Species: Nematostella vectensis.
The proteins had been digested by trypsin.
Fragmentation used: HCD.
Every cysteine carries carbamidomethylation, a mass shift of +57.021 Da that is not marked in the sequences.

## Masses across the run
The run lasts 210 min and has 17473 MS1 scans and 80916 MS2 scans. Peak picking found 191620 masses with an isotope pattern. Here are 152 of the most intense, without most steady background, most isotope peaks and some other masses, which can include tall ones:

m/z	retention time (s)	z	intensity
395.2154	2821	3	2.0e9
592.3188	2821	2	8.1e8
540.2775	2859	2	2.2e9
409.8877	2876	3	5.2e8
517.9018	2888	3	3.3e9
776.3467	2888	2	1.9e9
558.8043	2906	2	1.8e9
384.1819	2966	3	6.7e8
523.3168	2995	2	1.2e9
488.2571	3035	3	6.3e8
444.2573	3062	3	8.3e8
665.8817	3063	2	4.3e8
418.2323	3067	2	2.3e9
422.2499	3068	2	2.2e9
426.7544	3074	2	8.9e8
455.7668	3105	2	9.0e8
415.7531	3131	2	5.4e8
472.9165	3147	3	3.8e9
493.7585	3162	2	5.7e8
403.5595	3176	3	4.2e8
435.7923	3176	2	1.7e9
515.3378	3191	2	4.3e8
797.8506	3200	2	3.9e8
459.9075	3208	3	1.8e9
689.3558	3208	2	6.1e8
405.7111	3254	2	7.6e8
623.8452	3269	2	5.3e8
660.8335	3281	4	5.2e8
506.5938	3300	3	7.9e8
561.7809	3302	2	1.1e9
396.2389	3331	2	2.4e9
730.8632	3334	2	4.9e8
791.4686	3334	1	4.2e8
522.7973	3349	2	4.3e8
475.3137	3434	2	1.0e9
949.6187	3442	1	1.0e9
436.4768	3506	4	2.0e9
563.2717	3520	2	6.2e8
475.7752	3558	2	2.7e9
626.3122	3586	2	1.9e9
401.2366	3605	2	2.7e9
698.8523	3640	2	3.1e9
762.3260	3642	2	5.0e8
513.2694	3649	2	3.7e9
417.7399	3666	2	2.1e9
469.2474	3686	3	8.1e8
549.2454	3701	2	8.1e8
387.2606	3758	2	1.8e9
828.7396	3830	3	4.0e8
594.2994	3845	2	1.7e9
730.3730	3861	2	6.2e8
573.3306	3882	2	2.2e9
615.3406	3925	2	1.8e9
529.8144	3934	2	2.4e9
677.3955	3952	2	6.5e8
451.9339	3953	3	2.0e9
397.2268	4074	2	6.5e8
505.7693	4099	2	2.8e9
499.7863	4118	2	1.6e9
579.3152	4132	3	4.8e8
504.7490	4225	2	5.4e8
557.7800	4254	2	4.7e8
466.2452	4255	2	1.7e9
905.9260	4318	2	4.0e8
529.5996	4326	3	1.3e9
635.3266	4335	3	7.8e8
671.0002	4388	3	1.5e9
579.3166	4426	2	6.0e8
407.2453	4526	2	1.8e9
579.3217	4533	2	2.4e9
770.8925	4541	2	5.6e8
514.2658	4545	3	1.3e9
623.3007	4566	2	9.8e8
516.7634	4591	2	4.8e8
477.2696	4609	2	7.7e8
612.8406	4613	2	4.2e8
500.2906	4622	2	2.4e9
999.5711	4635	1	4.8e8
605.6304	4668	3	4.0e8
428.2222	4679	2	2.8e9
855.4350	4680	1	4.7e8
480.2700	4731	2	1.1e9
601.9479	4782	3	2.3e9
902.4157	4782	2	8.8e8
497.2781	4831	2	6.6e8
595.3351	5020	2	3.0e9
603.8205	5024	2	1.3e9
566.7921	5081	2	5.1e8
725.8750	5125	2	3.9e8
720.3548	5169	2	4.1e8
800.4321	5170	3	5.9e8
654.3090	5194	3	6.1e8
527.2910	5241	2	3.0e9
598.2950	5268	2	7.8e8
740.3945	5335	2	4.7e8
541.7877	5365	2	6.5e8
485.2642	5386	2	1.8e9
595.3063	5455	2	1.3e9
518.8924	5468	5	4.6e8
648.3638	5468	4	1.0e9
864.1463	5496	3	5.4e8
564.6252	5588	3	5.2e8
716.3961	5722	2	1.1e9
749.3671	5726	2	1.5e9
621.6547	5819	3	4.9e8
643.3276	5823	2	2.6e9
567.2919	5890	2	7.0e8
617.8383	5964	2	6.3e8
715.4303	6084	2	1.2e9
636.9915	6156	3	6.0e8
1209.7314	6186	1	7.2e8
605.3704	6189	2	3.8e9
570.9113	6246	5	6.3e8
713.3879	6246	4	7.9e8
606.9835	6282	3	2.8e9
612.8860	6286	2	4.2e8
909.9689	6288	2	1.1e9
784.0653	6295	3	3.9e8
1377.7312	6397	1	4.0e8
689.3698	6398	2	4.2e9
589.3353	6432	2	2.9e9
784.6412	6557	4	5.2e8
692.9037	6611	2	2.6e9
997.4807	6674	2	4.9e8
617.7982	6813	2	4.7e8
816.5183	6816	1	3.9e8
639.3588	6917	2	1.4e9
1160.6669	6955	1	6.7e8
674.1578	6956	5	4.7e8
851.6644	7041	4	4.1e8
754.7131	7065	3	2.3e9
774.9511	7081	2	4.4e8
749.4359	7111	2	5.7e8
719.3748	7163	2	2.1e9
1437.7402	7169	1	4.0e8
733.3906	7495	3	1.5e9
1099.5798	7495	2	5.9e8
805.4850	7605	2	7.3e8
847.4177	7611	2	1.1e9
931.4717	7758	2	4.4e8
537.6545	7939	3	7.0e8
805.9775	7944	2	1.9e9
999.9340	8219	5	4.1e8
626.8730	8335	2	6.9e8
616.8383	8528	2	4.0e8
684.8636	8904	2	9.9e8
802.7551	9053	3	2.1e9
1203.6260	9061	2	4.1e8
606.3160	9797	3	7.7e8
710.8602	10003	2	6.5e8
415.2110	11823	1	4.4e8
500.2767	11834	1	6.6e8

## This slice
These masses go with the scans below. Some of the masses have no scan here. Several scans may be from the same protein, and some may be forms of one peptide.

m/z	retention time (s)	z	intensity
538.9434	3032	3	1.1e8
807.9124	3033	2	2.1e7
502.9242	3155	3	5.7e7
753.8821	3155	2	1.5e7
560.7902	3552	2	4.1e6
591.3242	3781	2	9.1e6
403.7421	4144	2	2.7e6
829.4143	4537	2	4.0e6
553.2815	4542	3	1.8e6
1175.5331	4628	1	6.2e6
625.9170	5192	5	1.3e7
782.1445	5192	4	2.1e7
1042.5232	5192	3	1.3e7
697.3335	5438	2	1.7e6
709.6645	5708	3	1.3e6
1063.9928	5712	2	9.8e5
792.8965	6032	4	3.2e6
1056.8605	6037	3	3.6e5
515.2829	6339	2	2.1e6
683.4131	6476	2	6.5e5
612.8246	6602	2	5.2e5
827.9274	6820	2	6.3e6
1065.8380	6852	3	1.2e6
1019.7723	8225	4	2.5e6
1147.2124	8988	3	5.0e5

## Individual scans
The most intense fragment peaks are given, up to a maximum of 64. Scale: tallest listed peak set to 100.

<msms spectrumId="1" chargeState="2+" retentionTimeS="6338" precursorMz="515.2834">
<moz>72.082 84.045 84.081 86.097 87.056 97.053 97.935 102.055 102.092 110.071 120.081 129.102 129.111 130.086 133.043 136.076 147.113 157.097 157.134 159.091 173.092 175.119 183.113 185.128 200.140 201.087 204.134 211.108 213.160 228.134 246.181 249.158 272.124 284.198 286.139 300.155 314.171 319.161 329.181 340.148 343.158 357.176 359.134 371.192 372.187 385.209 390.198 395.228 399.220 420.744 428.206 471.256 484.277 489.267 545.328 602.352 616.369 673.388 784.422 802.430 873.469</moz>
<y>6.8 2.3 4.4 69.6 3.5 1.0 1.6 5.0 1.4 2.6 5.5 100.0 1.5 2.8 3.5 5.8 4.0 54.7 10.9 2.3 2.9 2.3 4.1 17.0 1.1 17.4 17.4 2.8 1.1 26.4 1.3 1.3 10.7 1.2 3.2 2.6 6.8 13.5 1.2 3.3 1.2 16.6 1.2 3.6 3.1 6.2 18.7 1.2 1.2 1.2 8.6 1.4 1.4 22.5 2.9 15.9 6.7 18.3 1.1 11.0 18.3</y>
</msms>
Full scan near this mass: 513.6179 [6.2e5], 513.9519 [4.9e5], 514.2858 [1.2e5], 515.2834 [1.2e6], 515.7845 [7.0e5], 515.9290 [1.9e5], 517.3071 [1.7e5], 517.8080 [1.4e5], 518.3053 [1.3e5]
Top hit: (+43.01)-IAEAIVADGK
How sure: 0.90
Other candidates: none found
Peak identities: 147.11 (y(1)+), 204.13 (y(2)+), 319.16 (y(3)+), 390.20 (y(4)+), 489.27 (y(5)+), 602.35 (y(6)+), 673.39 (y(7)+), 802.43 (y(8)+), 873.47 (y(9)+), 157.10 (b(1)+), 228.13 (b(2)+), 357.18 (b(3)+), 130.09 (y(1)-NH3+), 372.19 (y(4)-H2O+), 471.26 (y(5)-H2O+), 784.42 (y(8)-H2O+), 129.10 (a(1)+), 200.14 (a(2)+), 329.18 (a(3)+), 157.13 (internal AI-CO), 173.09 (internal AE-CO), 185.13 (internal AI), 201.09 (internal AE), 213.16 (internal IV), 272.12 (internal AEA), 284.20 (internal AIV), 286.14 (internal VAD), 314.17 (internal EAI), 385.21 (internal AEAI), 72.08 (V immonium), 84.05 (E-H2O immonium), 84.08 (K-NH3 immonium), 86.10 (L/I immonium), 102.06 (E immonium)

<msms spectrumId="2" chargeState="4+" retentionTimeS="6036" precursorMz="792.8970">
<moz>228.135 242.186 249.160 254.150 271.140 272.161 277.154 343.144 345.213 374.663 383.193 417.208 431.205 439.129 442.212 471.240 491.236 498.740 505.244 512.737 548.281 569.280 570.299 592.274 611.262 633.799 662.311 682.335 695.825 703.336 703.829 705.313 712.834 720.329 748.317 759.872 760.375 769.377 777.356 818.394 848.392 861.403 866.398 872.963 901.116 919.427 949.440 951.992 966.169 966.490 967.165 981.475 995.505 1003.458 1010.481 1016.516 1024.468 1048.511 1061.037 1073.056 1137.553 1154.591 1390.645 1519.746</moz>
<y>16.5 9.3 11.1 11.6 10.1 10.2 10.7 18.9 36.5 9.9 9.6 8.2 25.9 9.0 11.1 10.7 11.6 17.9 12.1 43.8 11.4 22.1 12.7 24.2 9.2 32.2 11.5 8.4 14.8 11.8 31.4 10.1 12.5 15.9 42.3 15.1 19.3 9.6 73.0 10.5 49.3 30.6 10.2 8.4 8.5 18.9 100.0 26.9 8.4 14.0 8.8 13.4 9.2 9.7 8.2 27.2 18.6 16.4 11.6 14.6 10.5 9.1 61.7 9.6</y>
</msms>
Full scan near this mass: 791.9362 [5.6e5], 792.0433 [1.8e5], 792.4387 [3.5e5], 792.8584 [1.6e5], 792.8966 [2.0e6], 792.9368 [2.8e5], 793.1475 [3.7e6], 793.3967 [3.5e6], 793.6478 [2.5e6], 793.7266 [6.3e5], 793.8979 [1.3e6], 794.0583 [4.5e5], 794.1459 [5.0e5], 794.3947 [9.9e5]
Top hit: (+43.01)-ALMDHHIYLEGTLLKPNMVTAGQSCPTK
How sure: 0.80
Other candidates: none found
Peak identities: 345.21 (y(3)+), 505.24 (y(4)+), 592.27 (y(5)+), 720.33 (y(6)+), 777.36 (y(7)+), 848.39 (y(8)+), 949.44 (y(9)+), 1048.51 (y(10)+), 1390.65 (y(13)+), 695.83 (y(13)++), 759.87 (y(14)++), 872.96 (y(16)++), 951.99 (y(18)++), 1016.52 (y(19)++), 1073.06 (y(20)++), 1154.59 (y(21)++), 228.14 (b(2)+), 611.26 (b(5)+), 748.32 (b(6)+), 374.66 (b(6)++), 861.40 (b(7)+), 431.21 (b(7)++), 1024.47 (b(8)+), 512.74 (b(8)++), 1137.55 (b(9)+), 569.28 (b(9)++), 633.80 (b(10)++), 662.31 (b(11)++), 712.83 (b(12)++), 769.38 (b(13)++), 995.51 (b(17)++), 1061.04 (b(18)++), 703.83 (b(12)-H2O++), 1519.75 (b(13)-H2O+), 760.38 (b(13)-H2O++), 242.19 (internal LK), 249.16 (internal IY-CO), 254.15 (internal GTL-H2O), 272.16 (internal GTL), 277.15 (internal IY), 343.14 (internal PNM), 442.21 (internal PNMV), 471.24 (internal KPNM)

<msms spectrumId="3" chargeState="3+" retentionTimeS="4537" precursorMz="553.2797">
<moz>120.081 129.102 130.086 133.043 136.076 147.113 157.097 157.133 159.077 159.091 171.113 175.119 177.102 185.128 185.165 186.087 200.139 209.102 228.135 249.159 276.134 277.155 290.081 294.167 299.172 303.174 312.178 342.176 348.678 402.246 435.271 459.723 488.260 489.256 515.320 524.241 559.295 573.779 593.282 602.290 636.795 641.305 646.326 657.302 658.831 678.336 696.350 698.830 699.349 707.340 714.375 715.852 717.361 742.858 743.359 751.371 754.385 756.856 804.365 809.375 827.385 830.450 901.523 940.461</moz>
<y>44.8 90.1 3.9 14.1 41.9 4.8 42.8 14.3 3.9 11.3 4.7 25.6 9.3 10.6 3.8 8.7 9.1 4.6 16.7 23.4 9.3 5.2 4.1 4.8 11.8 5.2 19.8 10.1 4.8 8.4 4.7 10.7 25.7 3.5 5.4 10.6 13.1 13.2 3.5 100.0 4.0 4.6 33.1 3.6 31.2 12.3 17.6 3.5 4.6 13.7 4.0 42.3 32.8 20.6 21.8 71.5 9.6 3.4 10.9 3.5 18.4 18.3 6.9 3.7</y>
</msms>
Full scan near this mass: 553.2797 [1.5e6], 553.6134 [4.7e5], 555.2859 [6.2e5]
Top hit: (+43.01)-LANIGVENTEENRR
How sure: 0.85
Other candidates: none found
Peak identities: 175.12 (y(1)+), 459.72 (y(7)++), 524.24 (y(8)++), 573.78 (y(9)++), 602.29 (y(10)++), 658.83 (y(11)++), 715.85 (y(12)++), 751.37 (y(13)++), 157.10 (b(1)+), 228.14 (b(2)+), 342.18 (b(3)+), 593.28 (y(10)-H2O++), 707.34 (y(12)-NH3++), 742.86 (y(13)-NH3++), 129.10 (a(1)+), 200.14 (a(2)+), 171.11 (internal IG), 186.09 (internal AN), 299.17 (internal ANI), 743.36 (y(13)-NH3++ iso1)

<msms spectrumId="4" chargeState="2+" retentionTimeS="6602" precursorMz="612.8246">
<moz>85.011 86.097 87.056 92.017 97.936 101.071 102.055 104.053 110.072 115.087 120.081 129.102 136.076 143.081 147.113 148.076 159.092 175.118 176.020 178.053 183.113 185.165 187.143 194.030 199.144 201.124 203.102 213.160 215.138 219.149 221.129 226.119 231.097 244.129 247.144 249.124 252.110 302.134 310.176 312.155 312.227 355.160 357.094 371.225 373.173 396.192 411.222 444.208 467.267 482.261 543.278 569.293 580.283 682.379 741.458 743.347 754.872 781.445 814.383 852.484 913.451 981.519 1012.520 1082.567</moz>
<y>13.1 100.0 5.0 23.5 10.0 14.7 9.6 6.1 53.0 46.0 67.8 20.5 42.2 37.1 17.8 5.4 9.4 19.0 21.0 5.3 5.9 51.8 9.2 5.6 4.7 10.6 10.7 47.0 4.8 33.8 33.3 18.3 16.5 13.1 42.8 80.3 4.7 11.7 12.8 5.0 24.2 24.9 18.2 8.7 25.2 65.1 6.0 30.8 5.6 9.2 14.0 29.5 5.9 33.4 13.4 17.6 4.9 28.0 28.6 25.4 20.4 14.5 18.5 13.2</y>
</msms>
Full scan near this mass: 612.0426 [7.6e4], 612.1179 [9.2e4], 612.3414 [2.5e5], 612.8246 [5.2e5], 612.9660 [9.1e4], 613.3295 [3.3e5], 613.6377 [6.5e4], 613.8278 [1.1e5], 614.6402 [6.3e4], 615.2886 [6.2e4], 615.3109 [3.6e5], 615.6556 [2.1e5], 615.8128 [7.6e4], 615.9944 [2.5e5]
Top hit: (+43.01)-VTEAVLSATYK
How sure: 0.90
Other candidates: none found
Peak identities: 147.11 (y(1)+), 310.18 (y(2)+), 411.22 (y(3)+), 482.26 (y(4)+), 569.29 (y(5)+), 682.38 (y(6)+), 781.45 (y(7)+), 852.48 (y(8)+), 981.52 (y(9)+), 1082.57 (y(10)+), 143.08 (b(1)+), 244.13 (b(2)+), 373.17 (b(3)+), 444.21 (b(4)+), 543.28 (b(5)+), 129.10 (y(1)-H2O+), 226.12 (b(2)-H2O+), 355.16 (b(3)-H2O+), 115.09 (a(1)+), 302.13 (internal TEA), 86.10 (L/I immonium), 102.06 (E immonium), 136.08 (Y immonium)

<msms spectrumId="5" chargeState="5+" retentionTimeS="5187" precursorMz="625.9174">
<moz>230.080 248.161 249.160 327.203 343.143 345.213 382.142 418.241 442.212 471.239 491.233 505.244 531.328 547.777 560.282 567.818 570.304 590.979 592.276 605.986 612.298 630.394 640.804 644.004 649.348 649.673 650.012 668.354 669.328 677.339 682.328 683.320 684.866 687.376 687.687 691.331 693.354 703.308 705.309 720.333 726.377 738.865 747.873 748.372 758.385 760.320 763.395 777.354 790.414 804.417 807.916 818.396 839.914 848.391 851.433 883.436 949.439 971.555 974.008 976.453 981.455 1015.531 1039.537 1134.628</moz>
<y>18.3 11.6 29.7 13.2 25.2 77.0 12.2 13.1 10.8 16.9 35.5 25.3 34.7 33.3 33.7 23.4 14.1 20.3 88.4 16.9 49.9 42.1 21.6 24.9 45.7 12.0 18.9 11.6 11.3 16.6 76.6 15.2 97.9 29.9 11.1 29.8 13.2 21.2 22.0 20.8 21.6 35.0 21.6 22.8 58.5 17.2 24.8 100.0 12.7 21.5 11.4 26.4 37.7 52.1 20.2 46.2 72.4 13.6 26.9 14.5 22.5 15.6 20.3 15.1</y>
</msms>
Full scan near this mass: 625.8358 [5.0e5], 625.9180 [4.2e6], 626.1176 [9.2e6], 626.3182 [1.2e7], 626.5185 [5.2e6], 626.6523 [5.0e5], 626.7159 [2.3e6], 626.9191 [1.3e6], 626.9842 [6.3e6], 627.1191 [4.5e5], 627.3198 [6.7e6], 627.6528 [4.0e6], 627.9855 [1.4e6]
Top hit: ALMDHHIYLEGTLLKPNMVTAGQSCPTK
How sure: 0.99
Other candidates: none found
Peak identities: 248.16 (y(2)+), 345.21 (y(3)+), 505.24 (y(4)+), 592.28 (y(5)+), 720.33 (y(6)+), 777.35 (y(7)+), 848.39 (y(8)+), 949.44 (y(9)+), 705.31 (b(6)+), 818.40 (b(7)+), 981.46 (b(8)+), 491.23 (b(8)++), 547.78 (b(9)++), 612.30 (b(10)++), 640.80 (b(11)++), 691.33 (b(12)++), 747.87 (b(13)++), 804.42 (b(14)++), 974.01 (b(17)++), 649.67 (b(17)+++), 1039.54 (b(18)++), 693.35 (b(18)+++), 726.38 (b(19)+++), 327.20 (y(3)-H2O+), 703.31 (y(6)-NH3+), 760.32 (y(7)-NH3+), 682.33 (b(12)-H2O++), 738.87 (b(13)-H2O++), 343.14 (internal PNM), 442.21 (internal PNMV), 471.24 (internal KPNM), 650.01 (b(17)+++ iso1), 748.37 (b(13)++ iso1)

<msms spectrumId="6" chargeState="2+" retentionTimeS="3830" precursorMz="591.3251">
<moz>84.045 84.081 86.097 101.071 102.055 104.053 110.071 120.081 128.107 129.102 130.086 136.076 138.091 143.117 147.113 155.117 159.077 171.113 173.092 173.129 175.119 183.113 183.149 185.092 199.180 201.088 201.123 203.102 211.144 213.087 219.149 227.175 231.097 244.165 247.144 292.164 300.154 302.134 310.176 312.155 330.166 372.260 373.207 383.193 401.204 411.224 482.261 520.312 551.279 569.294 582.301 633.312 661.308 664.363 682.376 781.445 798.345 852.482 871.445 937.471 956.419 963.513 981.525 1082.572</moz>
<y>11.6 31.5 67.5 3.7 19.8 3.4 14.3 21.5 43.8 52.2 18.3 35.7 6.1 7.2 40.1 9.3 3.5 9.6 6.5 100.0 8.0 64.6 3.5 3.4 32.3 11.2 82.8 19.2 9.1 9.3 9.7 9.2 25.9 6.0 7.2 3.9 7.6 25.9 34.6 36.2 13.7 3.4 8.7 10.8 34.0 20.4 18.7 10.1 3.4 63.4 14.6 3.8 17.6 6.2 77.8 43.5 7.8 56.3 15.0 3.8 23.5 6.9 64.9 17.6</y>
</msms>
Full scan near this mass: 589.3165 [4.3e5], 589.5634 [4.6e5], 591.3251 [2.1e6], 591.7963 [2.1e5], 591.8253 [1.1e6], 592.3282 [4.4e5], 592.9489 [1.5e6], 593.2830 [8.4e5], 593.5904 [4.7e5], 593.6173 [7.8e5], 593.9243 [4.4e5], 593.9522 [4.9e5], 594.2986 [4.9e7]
Relative to scan 4, the neutral mass is about 43.00 Da lighter. Shared peaks include scan 4's y(3)+, y(4)+, y(5)+, y(6)+, y(7)+, y(8)+, y(9)+ and y(10)+. Shifted by that mass: scan 4's b(2)+ to 201.12, b(3)+ to 330.17, b(4)+ to 401.20.
Top hit: VTEAVLSATYK
How sure: 0.99
Other candidates: none found
Peak identities: 147.11 (y(1)+), 310.18 (y(2)+), 411.22 (y(3)+), 482.26 (y(4)+), 569.29 (y(5)+), 682.38 (y(6)+), 781.45 (y(7)+), 852.48 (y(8)+), 981.53 (y(9)+), 1082.57 (y(10)+), 201.12 (b(2)+), 330.17 (b(3)+), 401.20 (b(4)+), 129.10 (y(1)-H2O+), 130.09 (y(1)-NH3+), 292.16 (y(2)-H2O+), 551.28 (y(5)-H2O+), 664.36 (y(6)-H2O+), 963.51 (y(9)-H2O+), 183.11 (b(2)-H2O+), 312.16 (b(3)-H2O+), 383.19 (b(4)-H2O+), 173.13 (a(2)+), 373.21 (a(4)+), 143.12 (internal AV-CO), 159.08 (internal SA), 171.11 (internal AV), 173.09 (internal AT), 201.09 (internal EA), 203.10 (internal TE-CO), 213.09 (internal TE-H2O), 231.10 (internal TE), 300.15 (internal EAV), 302.13 (internal TEA), 84.05 (E-H2O immonium), 84.08 (K-NH3 immonium), 86.10 (L/I immonium), 102.06 (E immonium), 136.08 (Y immonium)

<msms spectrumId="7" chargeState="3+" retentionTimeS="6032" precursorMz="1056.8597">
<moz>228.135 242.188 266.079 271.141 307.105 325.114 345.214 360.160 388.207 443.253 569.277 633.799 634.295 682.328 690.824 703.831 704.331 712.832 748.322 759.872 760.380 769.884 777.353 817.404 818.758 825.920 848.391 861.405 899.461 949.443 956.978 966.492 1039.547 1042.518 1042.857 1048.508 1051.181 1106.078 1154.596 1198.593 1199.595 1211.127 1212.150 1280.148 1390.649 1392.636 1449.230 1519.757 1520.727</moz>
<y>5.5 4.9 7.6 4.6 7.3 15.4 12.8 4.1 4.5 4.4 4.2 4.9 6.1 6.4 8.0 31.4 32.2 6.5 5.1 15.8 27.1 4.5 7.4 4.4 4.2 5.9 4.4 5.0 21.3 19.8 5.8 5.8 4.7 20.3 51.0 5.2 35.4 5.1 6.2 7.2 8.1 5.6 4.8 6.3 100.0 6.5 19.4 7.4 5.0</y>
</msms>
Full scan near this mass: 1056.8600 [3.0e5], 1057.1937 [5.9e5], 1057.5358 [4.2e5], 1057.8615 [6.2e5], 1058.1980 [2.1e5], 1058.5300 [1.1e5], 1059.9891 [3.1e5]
Top hit: (+43.01)-ALMDHHIYLEGTLLKPNMVTAGQSCPTK
How sure: 0.30
Other candidates: none found
Peak identities: 345.21 (y(3)+), 777.35 (y(7)+), 848.39 (y(8)+), 949.44 (y(9)+), 1048.51 (y(10)+), 1390.65 (y(13)+), 759.87 (y(14)++), 1154.60 (y(21)++), 1211.13 (y(22)++), 228.14 (b(2)+), 748.32 (b(6)+), 861.41 (b(7)+), 569.28 (b(9)++), 633.80 (b(10)++), 712.83 (b(12)++), 825.92 (b(14)++), 703.83 (b(12)-H2O++), 1519.76 (b(13)-H2O+), 760.38 (b(13)-H2O++), 1280.15 (b(23)-H2O++), 1051.18 (precursor-NH3+++), 242.19 (internal LK), 360.16 (internal LMD), 388.21 (internal HHI), 634.30 (b(10)++ iso1), 704.33 (b(12)-H2O++ iso1)

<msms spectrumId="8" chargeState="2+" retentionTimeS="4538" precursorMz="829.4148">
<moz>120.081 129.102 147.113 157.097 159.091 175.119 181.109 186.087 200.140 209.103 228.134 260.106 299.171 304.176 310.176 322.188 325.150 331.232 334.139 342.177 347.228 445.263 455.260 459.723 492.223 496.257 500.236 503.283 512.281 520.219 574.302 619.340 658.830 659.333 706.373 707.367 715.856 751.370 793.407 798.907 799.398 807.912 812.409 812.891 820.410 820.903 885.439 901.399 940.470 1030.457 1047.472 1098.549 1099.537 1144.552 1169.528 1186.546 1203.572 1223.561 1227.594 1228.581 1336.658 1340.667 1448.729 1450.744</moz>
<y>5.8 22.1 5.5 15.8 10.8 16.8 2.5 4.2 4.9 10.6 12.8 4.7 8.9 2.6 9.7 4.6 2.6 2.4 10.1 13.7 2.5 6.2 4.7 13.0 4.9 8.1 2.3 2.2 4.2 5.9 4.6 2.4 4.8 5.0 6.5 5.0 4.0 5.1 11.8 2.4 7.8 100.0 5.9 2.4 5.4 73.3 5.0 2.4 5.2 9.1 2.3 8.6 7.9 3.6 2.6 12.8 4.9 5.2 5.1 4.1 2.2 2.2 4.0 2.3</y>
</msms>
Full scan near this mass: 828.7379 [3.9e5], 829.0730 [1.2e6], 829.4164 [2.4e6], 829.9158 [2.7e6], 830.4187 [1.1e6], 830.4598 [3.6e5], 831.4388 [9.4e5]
Same neutral mass as scan 3, at another charge and at about the same time. The peaks in common include scan 3's b(1)+, b(2)+, b(3)+, y(1)+, y(7)++, y(11)++, y(12)++ and y(13)++.
Top hit: (+43.01)-LANIGVENTEENRR
How sure: 0.90
Other candidates: none found
Peak identities: 175.12 (y(1)+), 445.26 (y(3)+), 574.30 (y(4)+), 459.72 (y(7)++), 1047.47 (y(8)+), 1203.57 (y(10)+), 658.83 (y(11)++), 715.86 (y(12)++), 751.37 (y(13)++), 157.10 (b(1)+), 228.13 (b(2)+), 342.18 (b(3)+), 455.26 (b(4)+), 512.28 (b(5)+), 1030.46 (y(8)-NH3+), 1186.55 (y(10)-NH3+), 325.15 (b(3)-NH3+), 129.10 (a(1)+), 200.14 (a(2)+), 820.41 (precursor-H2O++), 820.90 (precursor-NH3++), 186.09 (internal AN), 299.17 (internal ANI), 659.33 (y(11)++ iso1)

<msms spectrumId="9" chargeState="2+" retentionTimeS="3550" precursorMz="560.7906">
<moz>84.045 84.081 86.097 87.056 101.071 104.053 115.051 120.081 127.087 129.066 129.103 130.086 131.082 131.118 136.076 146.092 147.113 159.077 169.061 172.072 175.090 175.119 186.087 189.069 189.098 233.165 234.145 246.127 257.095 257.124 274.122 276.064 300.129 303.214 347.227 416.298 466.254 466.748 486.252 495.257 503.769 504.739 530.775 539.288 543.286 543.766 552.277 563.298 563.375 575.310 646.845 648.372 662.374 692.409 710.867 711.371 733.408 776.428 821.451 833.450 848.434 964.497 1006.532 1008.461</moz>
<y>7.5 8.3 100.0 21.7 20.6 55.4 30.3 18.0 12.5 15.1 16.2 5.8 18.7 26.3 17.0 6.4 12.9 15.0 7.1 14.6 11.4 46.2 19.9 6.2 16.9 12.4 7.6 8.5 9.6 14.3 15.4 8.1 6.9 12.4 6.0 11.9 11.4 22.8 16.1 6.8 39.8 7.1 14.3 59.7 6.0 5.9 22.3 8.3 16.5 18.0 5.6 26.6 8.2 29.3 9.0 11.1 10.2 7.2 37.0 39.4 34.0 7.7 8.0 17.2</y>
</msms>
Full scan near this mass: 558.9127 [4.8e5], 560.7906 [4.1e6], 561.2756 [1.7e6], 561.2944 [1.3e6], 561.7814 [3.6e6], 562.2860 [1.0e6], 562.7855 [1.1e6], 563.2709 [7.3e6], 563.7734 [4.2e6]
Top hit: (+43.01)-AGQEEFLKR
How sure: 0.85
Other candidates: none found
Peak identities: 175.12 (y(1)+), 303.21 (y(2)+), 416.30 (y(3)+), 692.41 (y(5)+), 821.45 (y(6)+), 1006.53 (y(8)+), 503.77 (y(8)++), 115.05 (b(1)+), 172.07 (b(2)+), 300.13 (b(3)+), 466.25 (y(7)-H2O++), 466.75 (y(7)-NH3++), 495.26 (y(8)-NH3++), 87.06 (a(1)+), 552.28 (precursor-NH3++), 84.05 (E-H2O immonium), 84.08 (K-NH3 immonium), 86.10 (L/I immonium), 101.07 (Q immonium), 120.08 (F immonium)

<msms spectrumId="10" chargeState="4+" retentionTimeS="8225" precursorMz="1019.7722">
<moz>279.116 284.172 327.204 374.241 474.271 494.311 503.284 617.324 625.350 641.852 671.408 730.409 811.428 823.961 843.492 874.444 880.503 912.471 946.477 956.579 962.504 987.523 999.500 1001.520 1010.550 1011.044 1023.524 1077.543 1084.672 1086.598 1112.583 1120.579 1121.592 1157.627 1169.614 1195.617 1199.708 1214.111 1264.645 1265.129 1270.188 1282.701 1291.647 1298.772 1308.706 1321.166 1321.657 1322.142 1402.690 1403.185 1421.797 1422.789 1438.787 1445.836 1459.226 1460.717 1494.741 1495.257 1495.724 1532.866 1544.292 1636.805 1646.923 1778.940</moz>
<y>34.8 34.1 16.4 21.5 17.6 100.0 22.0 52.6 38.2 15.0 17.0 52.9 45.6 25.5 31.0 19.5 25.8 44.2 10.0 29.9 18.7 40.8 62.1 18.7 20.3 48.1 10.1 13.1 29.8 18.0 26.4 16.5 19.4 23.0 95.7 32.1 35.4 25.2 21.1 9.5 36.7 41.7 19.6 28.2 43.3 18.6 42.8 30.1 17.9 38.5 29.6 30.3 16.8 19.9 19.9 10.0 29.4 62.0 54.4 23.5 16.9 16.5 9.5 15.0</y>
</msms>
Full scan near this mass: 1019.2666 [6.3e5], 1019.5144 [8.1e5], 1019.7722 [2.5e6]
Top hit: IVIGGFSQGGAVALYNTWSTQHNYAGVIGLSTWMPLHK via the M+2 peak
How sure: 0.75
Other candidates: none found
Peak identities: 284.17 (y(2)+), 494.31 (y(4)+), 625.35 (y(5)+), 811.43 (y(6)+), 912.47 (y(7)+), 999.50 (y(8)+), 1112.58 (y(9)+), 1169.61 (y(10)+), 1282.70 (y(11)+), 641.85 (y(11)++), 1438.79 (y(13)+), 962.50 (y(17)++), 1120.58 (y(20)++), 1321.17 (y(23)++), 1402.69 (y(24)++), 1459.23 (y(25)++), 1494.74 (y(26)++), 1544.29 (y(27)++), 1636.81 (y(30)++), 987.52 (b(11)+), 1086.60 (b(12)+), 1157.63 (b(13)+), 327.20 (internal VIGG), 1321.66 (y(23)++ iso1), 1403.19 (y(24)++ iso1)

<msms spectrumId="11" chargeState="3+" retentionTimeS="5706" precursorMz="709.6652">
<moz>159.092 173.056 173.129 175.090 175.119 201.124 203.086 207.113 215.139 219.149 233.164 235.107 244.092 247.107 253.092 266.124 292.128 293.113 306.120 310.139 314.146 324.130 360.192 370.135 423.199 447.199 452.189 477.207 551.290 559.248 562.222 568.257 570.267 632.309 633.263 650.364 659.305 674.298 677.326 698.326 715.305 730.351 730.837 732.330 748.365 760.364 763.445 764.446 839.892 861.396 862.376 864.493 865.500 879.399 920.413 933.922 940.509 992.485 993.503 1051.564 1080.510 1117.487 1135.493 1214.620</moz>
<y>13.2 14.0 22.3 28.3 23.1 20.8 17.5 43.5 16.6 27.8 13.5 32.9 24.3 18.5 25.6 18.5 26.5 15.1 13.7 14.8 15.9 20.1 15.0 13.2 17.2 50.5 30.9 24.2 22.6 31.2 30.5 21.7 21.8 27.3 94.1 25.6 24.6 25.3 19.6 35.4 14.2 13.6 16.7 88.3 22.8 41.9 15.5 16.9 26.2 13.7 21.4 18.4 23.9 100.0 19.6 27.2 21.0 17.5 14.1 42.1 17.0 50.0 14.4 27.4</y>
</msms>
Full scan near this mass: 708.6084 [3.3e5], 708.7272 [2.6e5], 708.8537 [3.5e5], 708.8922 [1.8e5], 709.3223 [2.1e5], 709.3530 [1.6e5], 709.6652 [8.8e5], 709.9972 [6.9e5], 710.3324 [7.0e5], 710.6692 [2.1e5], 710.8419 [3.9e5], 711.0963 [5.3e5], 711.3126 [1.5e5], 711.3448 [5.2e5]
Top hit: YAGGQSLAGDQSLFVAN(+0.98)HQY
How sure: 0.98
Other candidates: none found
Peak identities: 310.14 (y(2)+), 447.20 (y(3)+), 562.22 (y(4)+), 633.26 (y(5)+), 732.33 (y(6)+), 879.40 (y(7)+), 992.49 (y(8)+), 235.11 (b(2)+), 292.13 (b(3)+), 477.21 (b(5)+), 677.33 (b(7)+), 748.37 (b(8)+), 920.41 (b(10)+), 1135.49 (b(12)+), 293.11 (y(2)-NH3+), 715.31 (y(6)-NH3+), 862.38 (y(7)-NH3+), 730.35 (b(8)-H2O+), 1117.49 (b(12)-H2O+), 207.11 (a(2)+), 173.06 (internal GD), 173.13 (internal SL-CO), 201.12 (internal SL), 244.09 (internal DQ), 253.09 (internal N(+0.98)H), 266.12 (internal HQ), 314.15 (internal AGGQ), 324.13 (internal AN(+0.98)H), 423.20 (internal VAN(+0.98)H), 452.19 (internal AN(+0.98)HQ)

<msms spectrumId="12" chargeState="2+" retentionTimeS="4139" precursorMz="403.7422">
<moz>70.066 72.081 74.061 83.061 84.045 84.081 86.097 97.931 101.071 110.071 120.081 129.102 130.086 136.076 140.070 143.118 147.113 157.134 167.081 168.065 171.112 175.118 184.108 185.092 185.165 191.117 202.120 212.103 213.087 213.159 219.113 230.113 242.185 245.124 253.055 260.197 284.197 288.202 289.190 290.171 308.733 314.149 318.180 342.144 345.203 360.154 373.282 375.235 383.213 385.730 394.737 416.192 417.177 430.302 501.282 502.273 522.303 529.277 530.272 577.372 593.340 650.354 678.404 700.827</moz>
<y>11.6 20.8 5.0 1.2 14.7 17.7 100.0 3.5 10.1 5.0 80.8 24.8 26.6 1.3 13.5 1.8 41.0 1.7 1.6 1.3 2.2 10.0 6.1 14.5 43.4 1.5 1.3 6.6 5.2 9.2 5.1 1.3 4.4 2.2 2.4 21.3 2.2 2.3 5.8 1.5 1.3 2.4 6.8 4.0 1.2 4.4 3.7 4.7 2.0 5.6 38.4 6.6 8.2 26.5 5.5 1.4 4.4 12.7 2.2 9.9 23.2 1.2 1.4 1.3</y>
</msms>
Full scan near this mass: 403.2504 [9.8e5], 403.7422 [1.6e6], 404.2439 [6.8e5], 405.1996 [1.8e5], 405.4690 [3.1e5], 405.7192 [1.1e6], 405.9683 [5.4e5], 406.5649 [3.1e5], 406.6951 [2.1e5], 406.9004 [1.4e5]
Top hit: QTFGLLK
How sure: 0.95
Other candidates: none found
Peak identities: 147.11 (y(1)+), 260.20 (y(2)+), 373.28 (y(3)+), 430.30 (y(4)+), 577.37 (y(5)+), 289.19 (y(5)++), 230.11 (b(2)+), 129.10 (y(1)-H2O+), 130.09 (y(1)-NH3+), 242.19 (y(2)-H2O+), 212.10 (b(2)-H2O+), 213.09 (b(2)-NH3+), 360.15 (b(3)-NH3+), 416.19 (b(4)-H2O+), 417.18 (b(4)-NH3+), 529.28 (b(5)-H2O+), 101.07 (a(1)+), 202.12 (a(2)+), 394.74 (precursor-H2O++), 143.12 (internal GL-CO), 171.11 (internal GL), 318.18 (internal FGL), 74.06 (T immonium), 84.05 (Q-NH3 immonium), 84.08 (K-NH3 immonium), 86.10 (L/I immonium), 120.08 (F immonium)
Apparently also in the isolation window: LVAFISR (2+, m/z 403.25): 175.12 (y(1)+), 213.16 (b(2)+), 284.20 (b(3)+), 375.24 (y(3)+), 522.30 (y(4)+), 593.34 (y(5)+)

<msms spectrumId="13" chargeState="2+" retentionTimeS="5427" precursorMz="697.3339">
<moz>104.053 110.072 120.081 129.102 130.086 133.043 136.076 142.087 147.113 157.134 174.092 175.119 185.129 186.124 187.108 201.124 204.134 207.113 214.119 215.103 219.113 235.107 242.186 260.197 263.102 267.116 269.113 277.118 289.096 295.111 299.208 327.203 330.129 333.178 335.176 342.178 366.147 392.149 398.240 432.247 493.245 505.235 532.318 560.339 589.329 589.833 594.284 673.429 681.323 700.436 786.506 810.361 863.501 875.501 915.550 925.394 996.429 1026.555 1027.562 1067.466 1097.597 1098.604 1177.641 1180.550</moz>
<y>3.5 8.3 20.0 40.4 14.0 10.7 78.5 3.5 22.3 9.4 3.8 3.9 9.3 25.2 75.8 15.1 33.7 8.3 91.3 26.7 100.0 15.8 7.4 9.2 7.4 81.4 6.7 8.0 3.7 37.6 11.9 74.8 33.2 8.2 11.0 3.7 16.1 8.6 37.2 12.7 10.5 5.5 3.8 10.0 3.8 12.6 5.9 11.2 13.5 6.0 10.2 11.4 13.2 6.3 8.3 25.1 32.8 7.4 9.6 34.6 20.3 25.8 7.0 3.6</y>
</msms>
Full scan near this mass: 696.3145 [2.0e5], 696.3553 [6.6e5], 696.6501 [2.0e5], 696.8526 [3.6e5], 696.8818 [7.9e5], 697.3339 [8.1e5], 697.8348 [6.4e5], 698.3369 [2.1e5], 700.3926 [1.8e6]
Top hit: (+43.01)-GILAADESTGTMGK
How sure: 0.90
Other candidates: none found
Peak identities: 147.11 (y(1)+), 204.13 (y(2)+), 335.18 (y(3)+), 493.25 (y(5)+), 681.32 (y(7)+), 810.36 (y(8)+), 925.39 (y(9)+), 996.43 (y(10)+), 1067.47 (y(11)+), 1180.55 (y(12)+), 214.12 (b(2)+), 327.20 (b(3)+), 398.24 (b(4)+), 129.10 (y(1)-H2O+), 130.09 (y(1)-NH3+), 187.11 (y(2)-NH3+), 186.12 (a(2)+), 299.21 (a(3)+), 157.13 (internal LA-CO), 185.13 (internal LA), 104.05 (M immonium)

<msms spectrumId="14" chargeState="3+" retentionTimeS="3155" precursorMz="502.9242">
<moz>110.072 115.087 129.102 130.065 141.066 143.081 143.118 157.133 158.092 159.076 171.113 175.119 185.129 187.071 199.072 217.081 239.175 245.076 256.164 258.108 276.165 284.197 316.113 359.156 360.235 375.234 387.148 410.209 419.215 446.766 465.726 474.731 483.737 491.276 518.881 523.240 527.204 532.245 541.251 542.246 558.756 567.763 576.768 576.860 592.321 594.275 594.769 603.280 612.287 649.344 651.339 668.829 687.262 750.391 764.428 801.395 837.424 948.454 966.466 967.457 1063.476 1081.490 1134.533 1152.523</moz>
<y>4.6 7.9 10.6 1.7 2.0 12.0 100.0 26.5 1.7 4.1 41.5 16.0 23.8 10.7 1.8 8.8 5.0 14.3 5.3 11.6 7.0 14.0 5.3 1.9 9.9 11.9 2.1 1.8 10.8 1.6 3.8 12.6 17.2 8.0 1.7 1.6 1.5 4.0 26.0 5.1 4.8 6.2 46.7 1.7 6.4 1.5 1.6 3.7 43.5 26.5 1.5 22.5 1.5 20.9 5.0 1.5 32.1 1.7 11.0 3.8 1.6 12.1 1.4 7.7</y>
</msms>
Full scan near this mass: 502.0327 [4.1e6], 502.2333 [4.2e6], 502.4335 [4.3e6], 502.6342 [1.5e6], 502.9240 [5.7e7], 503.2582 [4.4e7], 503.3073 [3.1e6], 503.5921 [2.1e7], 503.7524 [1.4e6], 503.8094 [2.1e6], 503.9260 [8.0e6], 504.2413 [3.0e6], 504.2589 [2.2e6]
Top hit: GILAADESTGTMGKR
How sure: 0.99
Other candidates: none found
Peak identities: 175.12 (y(1)+), 360.24 (y(3)+), 491.28 (y(4)+), 592.32 (y(5)+), 649.34 (y(6)+), 750.39 (y(7)+), 837.42 (y(8)+), 419.22 (y(8)++), 966.47 (y(9)+), 483.74 (y(9)++), 1081.49 (y(10)+), 541.25 (y(10)++), 1152.52 (y(11)+), 576.77 (y(11)++), 612.29 (y(12)++), 668.83 (y(13)++), 171.11 (b(2)+), 284.20 (b(3)+), 158.09 (y(1)-NH3+), 410.21 (y(8)-H2O++), 948.45 (y(9)-H2O+), 474.73 (y(9)-H2O++), 1063.48 (y(10)-H2O+), 532.25 (y(10)-H2O++), 567.76 (y(11)-H2O++), 603.28 (y(12)-H2O++), 143.12 (a(2)+), 115.09 (internal AA-CO), 141.07 (internal TG-H2O), 143.08 (internal AA), 157.13 (internal LA-CO), 159.08 (internal TG), 185.13 (internal LA), 187.07 (internal AD), 199.07 (internal ES-H2O), 217.08 (internal ES), 245.08 (internal DE), 256.16 (internal LAA), 258.11 (internal AAD), 316.11 (internal ADE), 387.15 (internal AADE)

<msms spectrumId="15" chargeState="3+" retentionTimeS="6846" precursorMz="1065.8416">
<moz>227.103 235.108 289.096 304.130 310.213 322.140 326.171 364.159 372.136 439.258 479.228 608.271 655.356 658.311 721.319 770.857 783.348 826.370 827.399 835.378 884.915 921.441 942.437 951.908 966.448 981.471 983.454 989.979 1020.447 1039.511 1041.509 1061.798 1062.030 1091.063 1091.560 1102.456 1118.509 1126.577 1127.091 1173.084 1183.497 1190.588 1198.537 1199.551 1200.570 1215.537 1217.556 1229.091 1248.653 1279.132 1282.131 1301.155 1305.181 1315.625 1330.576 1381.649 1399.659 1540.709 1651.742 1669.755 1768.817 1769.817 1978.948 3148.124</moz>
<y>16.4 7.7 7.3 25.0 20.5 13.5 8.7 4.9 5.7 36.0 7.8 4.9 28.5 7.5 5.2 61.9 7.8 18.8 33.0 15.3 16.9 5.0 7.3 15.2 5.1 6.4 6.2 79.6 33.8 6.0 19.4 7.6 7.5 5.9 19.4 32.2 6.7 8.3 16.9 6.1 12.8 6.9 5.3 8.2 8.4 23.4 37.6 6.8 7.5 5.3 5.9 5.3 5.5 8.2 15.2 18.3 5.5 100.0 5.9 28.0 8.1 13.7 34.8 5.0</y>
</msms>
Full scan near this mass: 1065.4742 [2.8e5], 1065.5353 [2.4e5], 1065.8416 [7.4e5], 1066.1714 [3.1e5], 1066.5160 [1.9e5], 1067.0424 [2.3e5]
Top hit: YASICQQN(-17.03)GLVPIVEPEVLCDGDHTLER
How sure: 0.65
Other candidates: none found
Peak identities: 655.36 (y(5)+), 827.40 (y(7)+), 942.44 (y(8)+), 1102.46 (y(9)+), 1215.54 (y(10)+), 608.27 (y(10)++), 1540.71 (y(13)+), 770.86 (y(13)++), 1669.76 (y(14)+), 835.38 (y(14)++), 1768.82 (y(15)+), 884.92 (y(15)++), 1978.95 (y(17)+), 989.98 (y(17)++), 1039.51 (y(18)++), 1173.08 (y(21)++), 1301.16 (y(23)++), 235.11 (b(2)+), 322.14 (b(3)+), 1118.51 (b(10)+), 1217.56 (b(11)+), 1198.54 (y(10)-NH3+), 1651.74 (y(14)-H2O+), 826.37 (y(14)-H2O++), 981.47 (y(17)-NH3++), 304.13 (b(3)-H2O+), 1199.55 (b(11)-H2O+), 1381.65 (b(25)-NH3++), 227.10 (internal EP), 289.10 (internal CQ), 310.21 (internal LVP), 326.17 (internal VEP), 439.26 (internal PIVE), 1769.82 (y(15)+ iso1)

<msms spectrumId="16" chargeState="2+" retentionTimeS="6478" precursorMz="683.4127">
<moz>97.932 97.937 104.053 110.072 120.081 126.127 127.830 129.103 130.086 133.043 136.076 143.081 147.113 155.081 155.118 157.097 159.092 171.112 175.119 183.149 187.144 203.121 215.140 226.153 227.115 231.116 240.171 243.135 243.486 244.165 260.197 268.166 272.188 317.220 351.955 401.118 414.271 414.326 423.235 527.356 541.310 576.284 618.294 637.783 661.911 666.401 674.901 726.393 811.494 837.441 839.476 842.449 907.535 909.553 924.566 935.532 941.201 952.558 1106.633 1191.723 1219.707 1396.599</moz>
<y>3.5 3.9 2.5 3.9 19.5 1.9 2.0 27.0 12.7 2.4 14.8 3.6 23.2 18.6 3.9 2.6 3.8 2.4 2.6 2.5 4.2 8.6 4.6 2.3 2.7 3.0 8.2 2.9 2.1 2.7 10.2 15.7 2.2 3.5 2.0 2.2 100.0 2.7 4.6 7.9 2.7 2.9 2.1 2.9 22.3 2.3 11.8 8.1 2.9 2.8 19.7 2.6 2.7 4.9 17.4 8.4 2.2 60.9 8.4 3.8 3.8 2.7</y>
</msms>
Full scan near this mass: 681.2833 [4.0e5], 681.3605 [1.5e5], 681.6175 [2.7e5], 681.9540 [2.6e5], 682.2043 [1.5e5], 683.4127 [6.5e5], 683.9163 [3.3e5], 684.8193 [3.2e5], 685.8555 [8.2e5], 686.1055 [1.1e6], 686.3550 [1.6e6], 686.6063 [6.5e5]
Top hit: (+43.01)-LLRDQGIIPGIK
How sure: 0.85
Other candidates: none found
Peak identities: 147.11 (y(1)+), 260.20 (y(2)+), 317.22 (y(3)+), 414.27 (y(4)+), 527.36 (y(5)+), 157.10 (b(1)+), 541.31 (b(4)+), 726.39 (b(6)+), 839.48 (b(7)+), 952.56 (b(8)+), 1106.63 (b(10)+), 1219.71 (b(11)+), 130.09 (y(1)-NH3+), 1191.72 (y(11)-H2O+), 935.53 (b(8)-NH3+), 129.10 (a(1)+), 924.57 (a(8)+), 674.90 (precursor-NH3++), 155.08 (internal PG), 171.11 (internal GI), 268.17 (internal IPG)

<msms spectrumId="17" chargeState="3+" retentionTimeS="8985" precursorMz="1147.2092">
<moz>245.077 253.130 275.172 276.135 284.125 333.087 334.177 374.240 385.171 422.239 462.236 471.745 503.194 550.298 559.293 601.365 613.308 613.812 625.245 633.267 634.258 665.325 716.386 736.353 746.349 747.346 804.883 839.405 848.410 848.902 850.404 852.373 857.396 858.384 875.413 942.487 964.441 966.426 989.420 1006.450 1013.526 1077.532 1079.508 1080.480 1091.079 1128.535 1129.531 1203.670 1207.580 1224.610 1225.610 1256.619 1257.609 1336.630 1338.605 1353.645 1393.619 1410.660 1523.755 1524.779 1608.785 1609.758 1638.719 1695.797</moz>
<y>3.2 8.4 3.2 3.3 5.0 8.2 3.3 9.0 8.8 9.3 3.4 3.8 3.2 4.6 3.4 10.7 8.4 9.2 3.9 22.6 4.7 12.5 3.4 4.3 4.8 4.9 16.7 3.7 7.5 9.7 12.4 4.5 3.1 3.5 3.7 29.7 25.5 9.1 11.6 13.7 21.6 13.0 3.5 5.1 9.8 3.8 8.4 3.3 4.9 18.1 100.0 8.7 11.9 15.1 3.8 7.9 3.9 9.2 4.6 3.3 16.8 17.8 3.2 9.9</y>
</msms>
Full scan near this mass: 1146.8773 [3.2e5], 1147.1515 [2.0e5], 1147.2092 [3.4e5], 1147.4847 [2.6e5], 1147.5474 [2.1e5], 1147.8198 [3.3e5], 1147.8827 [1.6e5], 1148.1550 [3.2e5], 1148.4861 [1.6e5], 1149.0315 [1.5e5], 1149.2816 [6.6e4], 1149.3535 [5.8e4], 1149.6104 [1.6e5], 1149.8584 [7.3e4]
Top hit: VTLNMGMQMPSWFDIYGLQPDAPEDQVNIK via the M+2 peak
How sure: 0.90
Other candidates: none found
Peak identities: 374.24 (y(3)+), 601.37 (y(5)+), 716.39 (y(6)+), 942.49 (y(8)+), 471.75 (y(8)++), 1013.53 (y(9)+), 1128.54 (y(10)+), 1225.61 (y(11)+), 613.31 (y(11)++), 1353.65 (y(12)+), 1523.76 (y(14)+), 559.29 (b(5)+), 747.35 (b(7)+), 875.41 (b(8)+), 1006.45 (b(9)+), 1638.72 (b(14)+), 1207.58 (y(11)-H2O+), 1336.63 (y(12)-NH3+), 857.40 (b(8)-H2O+), 858.38 (b(8)-NH3+), 989.42 (b(9)-NH3+), 245.08 (internal ED), 284.13 (internal PDA), 334.18 (internal IYG), 462.24 (internal YGLQ), 625.25 (internal PDAPED), 633.27 (internal PSWFD), 746.35 (internal PSWFDI), 613.81 (y(11)++ iso1), 1129.53 (y(10)+ iso1)

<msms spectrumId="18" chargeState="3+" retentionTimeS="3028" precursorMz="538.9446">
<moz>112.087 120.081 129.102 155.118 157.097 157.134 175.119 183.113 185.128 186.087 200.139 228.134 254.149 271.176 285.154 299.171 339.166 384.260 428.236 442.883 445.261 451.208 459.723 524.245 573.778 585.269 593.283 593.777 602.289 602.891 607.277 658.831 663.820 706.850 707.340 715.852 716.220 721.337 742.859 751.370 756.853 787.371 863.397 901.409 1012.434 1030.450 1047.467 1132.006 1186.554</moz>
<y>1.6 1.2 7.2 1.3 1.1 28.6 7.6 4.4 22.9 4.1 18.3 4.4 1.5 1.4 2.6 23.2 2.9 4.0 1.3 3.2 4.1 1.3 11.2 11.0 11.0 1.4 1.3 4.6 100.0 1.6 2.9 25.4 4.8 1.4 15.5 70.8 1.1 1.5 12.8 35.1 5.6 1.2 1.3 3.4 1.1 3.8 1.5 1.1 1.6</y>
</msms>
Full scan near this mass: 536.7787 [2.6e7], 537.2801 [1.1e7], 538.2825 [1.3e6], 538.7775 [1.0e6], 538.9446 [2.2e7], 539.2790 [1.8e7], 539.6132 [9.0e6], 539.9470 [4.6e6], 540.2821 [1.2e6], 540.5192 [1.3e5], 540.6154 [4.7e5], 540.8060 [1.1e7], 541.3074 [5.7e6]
Relative to scan 8, this peptide measures about 43.00 Da lighter. Recurring here: scan 8's y(1)+, y(3)+, y(7)++, y(11)++, y(12)++ and y(13)++. Shifted by that mass: scan 8's b(2)+ to 185.13, b(3)+ to 299.17.
Top hit: LANIGVENTEENRR
How sure: 0.99
Other candidates: none found
Peak identities: 175.12 (y(1)+), 445.26 (y(3)+), 459.72 (y(7)++), 524.25 (y(8)++), 573.78 (y(9)++), 602.29 (y(10)++), 658.83 (y(11)++), 715.85 (y(12)++), 751.37 (y(13)++), 185.13 (b(2)+), 299.17 (b(3)+), 428.24 (y(3)-NH3+), 787.37 (y(6)-NH3+), 901.41 (y(7)-NH3+), 451.21 (y(7)-NH3++), 1030.45 (y(8)-NH3+), 1186.55 (y(10)-NH3+), 593.28 (y(10)-H2O++), 593.78 (y(10)-NH3++), 706.85 (y(12)-H2O++), 707.34 (y(12)-NH3++), 742.86 (y(13)-NH3++), 157.13 (a(2)+), 271.18 (a(3)+), 129.10 (internal GV-CO), 157.10 (internal GV), 186.09 (internal AN), 200.14 (internal NI-CO), 228.13 (internal NI), 285.15 (internal NIG), 112.09 (R-NH3 immonium)

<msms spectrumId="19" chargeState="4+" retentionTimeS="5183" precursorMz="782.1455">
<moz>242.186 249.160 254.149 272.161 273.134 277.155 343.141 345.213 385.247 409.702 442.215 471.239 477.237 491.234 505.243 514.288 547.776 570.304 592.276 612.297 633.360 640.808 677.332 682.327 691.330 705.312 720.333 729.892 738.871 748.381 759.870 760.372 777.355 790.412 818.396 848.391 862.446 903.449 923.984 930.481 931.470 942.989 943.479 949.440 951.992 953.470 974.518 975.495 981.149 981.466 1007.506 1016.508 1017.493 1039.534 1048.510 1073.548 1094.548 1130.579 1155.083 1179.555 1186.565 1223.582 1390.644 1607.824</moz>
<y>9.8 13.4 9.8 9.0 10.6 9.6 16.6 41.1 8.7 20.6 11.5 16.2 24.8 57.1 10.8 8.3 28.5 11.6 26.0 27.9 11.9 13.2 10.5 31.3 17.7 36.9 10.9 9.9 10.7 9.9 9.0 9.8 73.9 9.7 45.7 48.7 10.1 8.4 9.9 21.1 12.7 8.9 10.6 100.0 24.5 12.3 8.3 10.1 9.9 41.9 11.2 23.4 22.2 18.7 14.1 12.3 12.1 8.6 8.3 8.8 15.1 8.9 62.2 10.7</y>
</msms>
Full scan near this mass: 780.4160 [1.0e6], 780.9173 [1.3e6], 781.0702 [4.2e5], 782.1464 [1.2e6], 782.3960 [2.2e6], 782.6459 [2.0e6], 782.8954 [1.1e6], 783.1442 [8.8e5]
The same neutral mass as scan 5, in a different charge state and at about the same time. Recurring here: scan 5's b(18)++, y(3)+, y(4)+, y(5)+, y(6)+, y(7)+, y(8)+ and y(9)+.
Top hit: ALMDHHIYLEGTLLKPNMVTAGQSCPTK
How sure: 0.99
Other candidates: none found
Peak identities: 345.21 (y(3)+), 505.24 (y(4)+), 592.28 (y(5)+), 720.33 (y(6)+), 777.36 (y(7)+), 848.39 (y(8)+), 949.44 (y(9)+), 1048.51 (y(10)+), 1179.56 (y(11)+), 1390.64 (y(13)+), 759.87 (y(14)++), 951.99 (y(18)++), 1016.51 (y(19)++), 981.15 (y(26)+++), 705.31 (b(6)+), 818.40 (b(7)+), 409.70 (b(7)++), 981.47 (b(8)+), 491.23 (b(8)++), 1094.55 (b(9)+), 547.78 (b(9)++), 1223.58 (b(10)+), 612.30 (b(10)++), 640.81 (b(11)++), 691.33 (b(12)++), 1607.82 (b(14)+), 1039.53 (b(18)++), 942.99 (y(18)-H2O++), 943.48 (y(18)-NH3++), 1007.51 (y(19)-H2O++), 682.33 (b(12)-H2O++), 738.87 (b(13)-H2O++), 1130.58 (b(20)-H2O++), 953.47 (a(8)+), 242.19 (internal LK), 249.16 (internal IY-CO), 254.15 (internal GTL-H2O), 272.16 (internal GTL), 277.16 (internal IY), 343.14 (internal PNM), 385.25 (internal GTLL), 442.22 (internal PNMV), 471.24 (internal KPNM), 760.37 (y(14)++ iso1)

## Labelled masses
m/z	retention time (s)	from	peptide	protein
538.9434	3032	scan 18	LANIGVENTEENRR	Fructose-bisphosphate aldolase (A7SF13)
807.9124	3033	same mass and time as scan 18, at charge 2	LANIGVENTEENRR	Fructose-bisphosphate aldolase (A7SF13)
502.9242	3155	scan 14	GILAADESTGTMGKR	Fructose-bisphosphate aldolase (A7SF13)
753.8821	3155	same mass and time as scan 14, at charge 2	GILAADESTGTMGKR	Fructose-bisphosphate aldolase (A7SF13)
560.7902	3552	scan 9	(+43.01)-AGQEEFLKR	Fructose-bisphosphate aldolase (A7SF13)
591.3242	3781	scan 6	VTEAVLSATYK	Fructose-bisphosphate aldolase (A7SF13)
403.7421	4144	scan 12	QTFGLLK	palmitoyl-protein hydrolase (A7SM87)
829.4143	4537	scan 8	(+43.01)-LANIGVENTEENRR	Fructose-bisphosphate aldolase (A7SF13)
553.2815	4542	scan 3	(+43.01)-LANIGVENTEENRR	Fructose-bisphosphate aldolase (A7SF13)
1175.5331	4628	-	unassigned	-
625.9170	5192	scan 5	ALMDHHIYLEGTLLKPNMVTAGQSCPTK	Fructose-bisphosphate aldolase (A7SF13)
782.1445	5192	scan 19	ALMDHHIYLEGTLLKPNMVTAGQSCPTK	Fructose-bisphosphate aldolase (A7SF13)
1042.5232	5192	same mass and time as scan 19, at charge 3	ALMDHHIYLEGTLLKPNMVTAGQSCPTK	Fructose-bisphosphate aldolase (A7SF13)
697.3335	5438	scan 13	(+43.01)-GILAADESTGTMGK	Fructose-bisphosphate aldolase (A7SF13)
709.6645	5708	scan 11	YAGGQSLAGDQSLFVAN(+0.98)HQY	Fructose-bisphosphate aldolase (A7SF13)
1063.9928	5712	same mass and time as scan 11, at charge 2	YAGGQSLAGDQSLFVAN(+0.98)HQY	Fructose-bisphosphate aldolase (A7SF13)
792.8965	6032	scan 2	(+43.01)-ALMDHHIYLEGTLLKPNMVTAGQSCPTK (uncertain)	Fructose-bisphosphate aldolase (A7SF13), if the peptide is right
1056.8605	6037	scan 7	(+43.01)-ALMDHHIYLEGTLLKPNMVTAGQSCPTK (only a guess)	Fructose-bisphosphate aldolase (A7SF13), if the peptide is right
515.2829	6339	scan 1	(+43.01)-IAEAIVADGK	Fructose-bisphosphate aldolase (A7SF13)
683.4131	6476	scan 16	(+43.01)-LLRDQGIIPGIK	Fructose-bisphosphate aldolase (A7SF13)
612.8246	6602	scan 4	(+43.01)-VTEAVLSATYK	Fructose-bisphosphate aldolase (A7SF13)
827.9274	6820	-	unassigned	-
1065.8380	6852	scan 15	YASICQQN(-17.03)GLVPIVEPEVLCDGDHTLER (uncertain)	Fructose-bisphosphate aldolase (A7SF13), if the peptide is right
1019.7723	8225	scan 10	IVIGGFSQGGAVALYNTWSTQHNYAGVIGLSTWMPLHK via the M+2 peak (uncertain)	palmitoyl-protein hydrolase (A7SM87), if the peptide is right
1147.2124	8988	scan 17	VTLNMGMQMPSWFDIYGLQPDAPEDQVNIK via the M+2 peak	palmitoyl-protein hydrolase (A7SM87)

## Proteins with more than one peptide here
- Scans 1, 3, 4, 5, 6, 8, 9, 11, 13, 14, 16, 18 and 19: 9 peptides of Fructose-bisphosphate aldolase (NEMVEDRAFT_v1g244812, A7SF13). These scans cover residues 16-54, 94-105, 203-241, 321-329 and 341-360 of its 360 residues. Scans 2, 7 and 15 may belong here too.
- Scans 12 and 17: 2 peptides of palmitoyl-protein hydrolase (NEMVEDRAFT_v1g230518, A7SM87). These scans cover residues 50-79 and 175-181 of its 218 residues. Scan 10 may belong here too.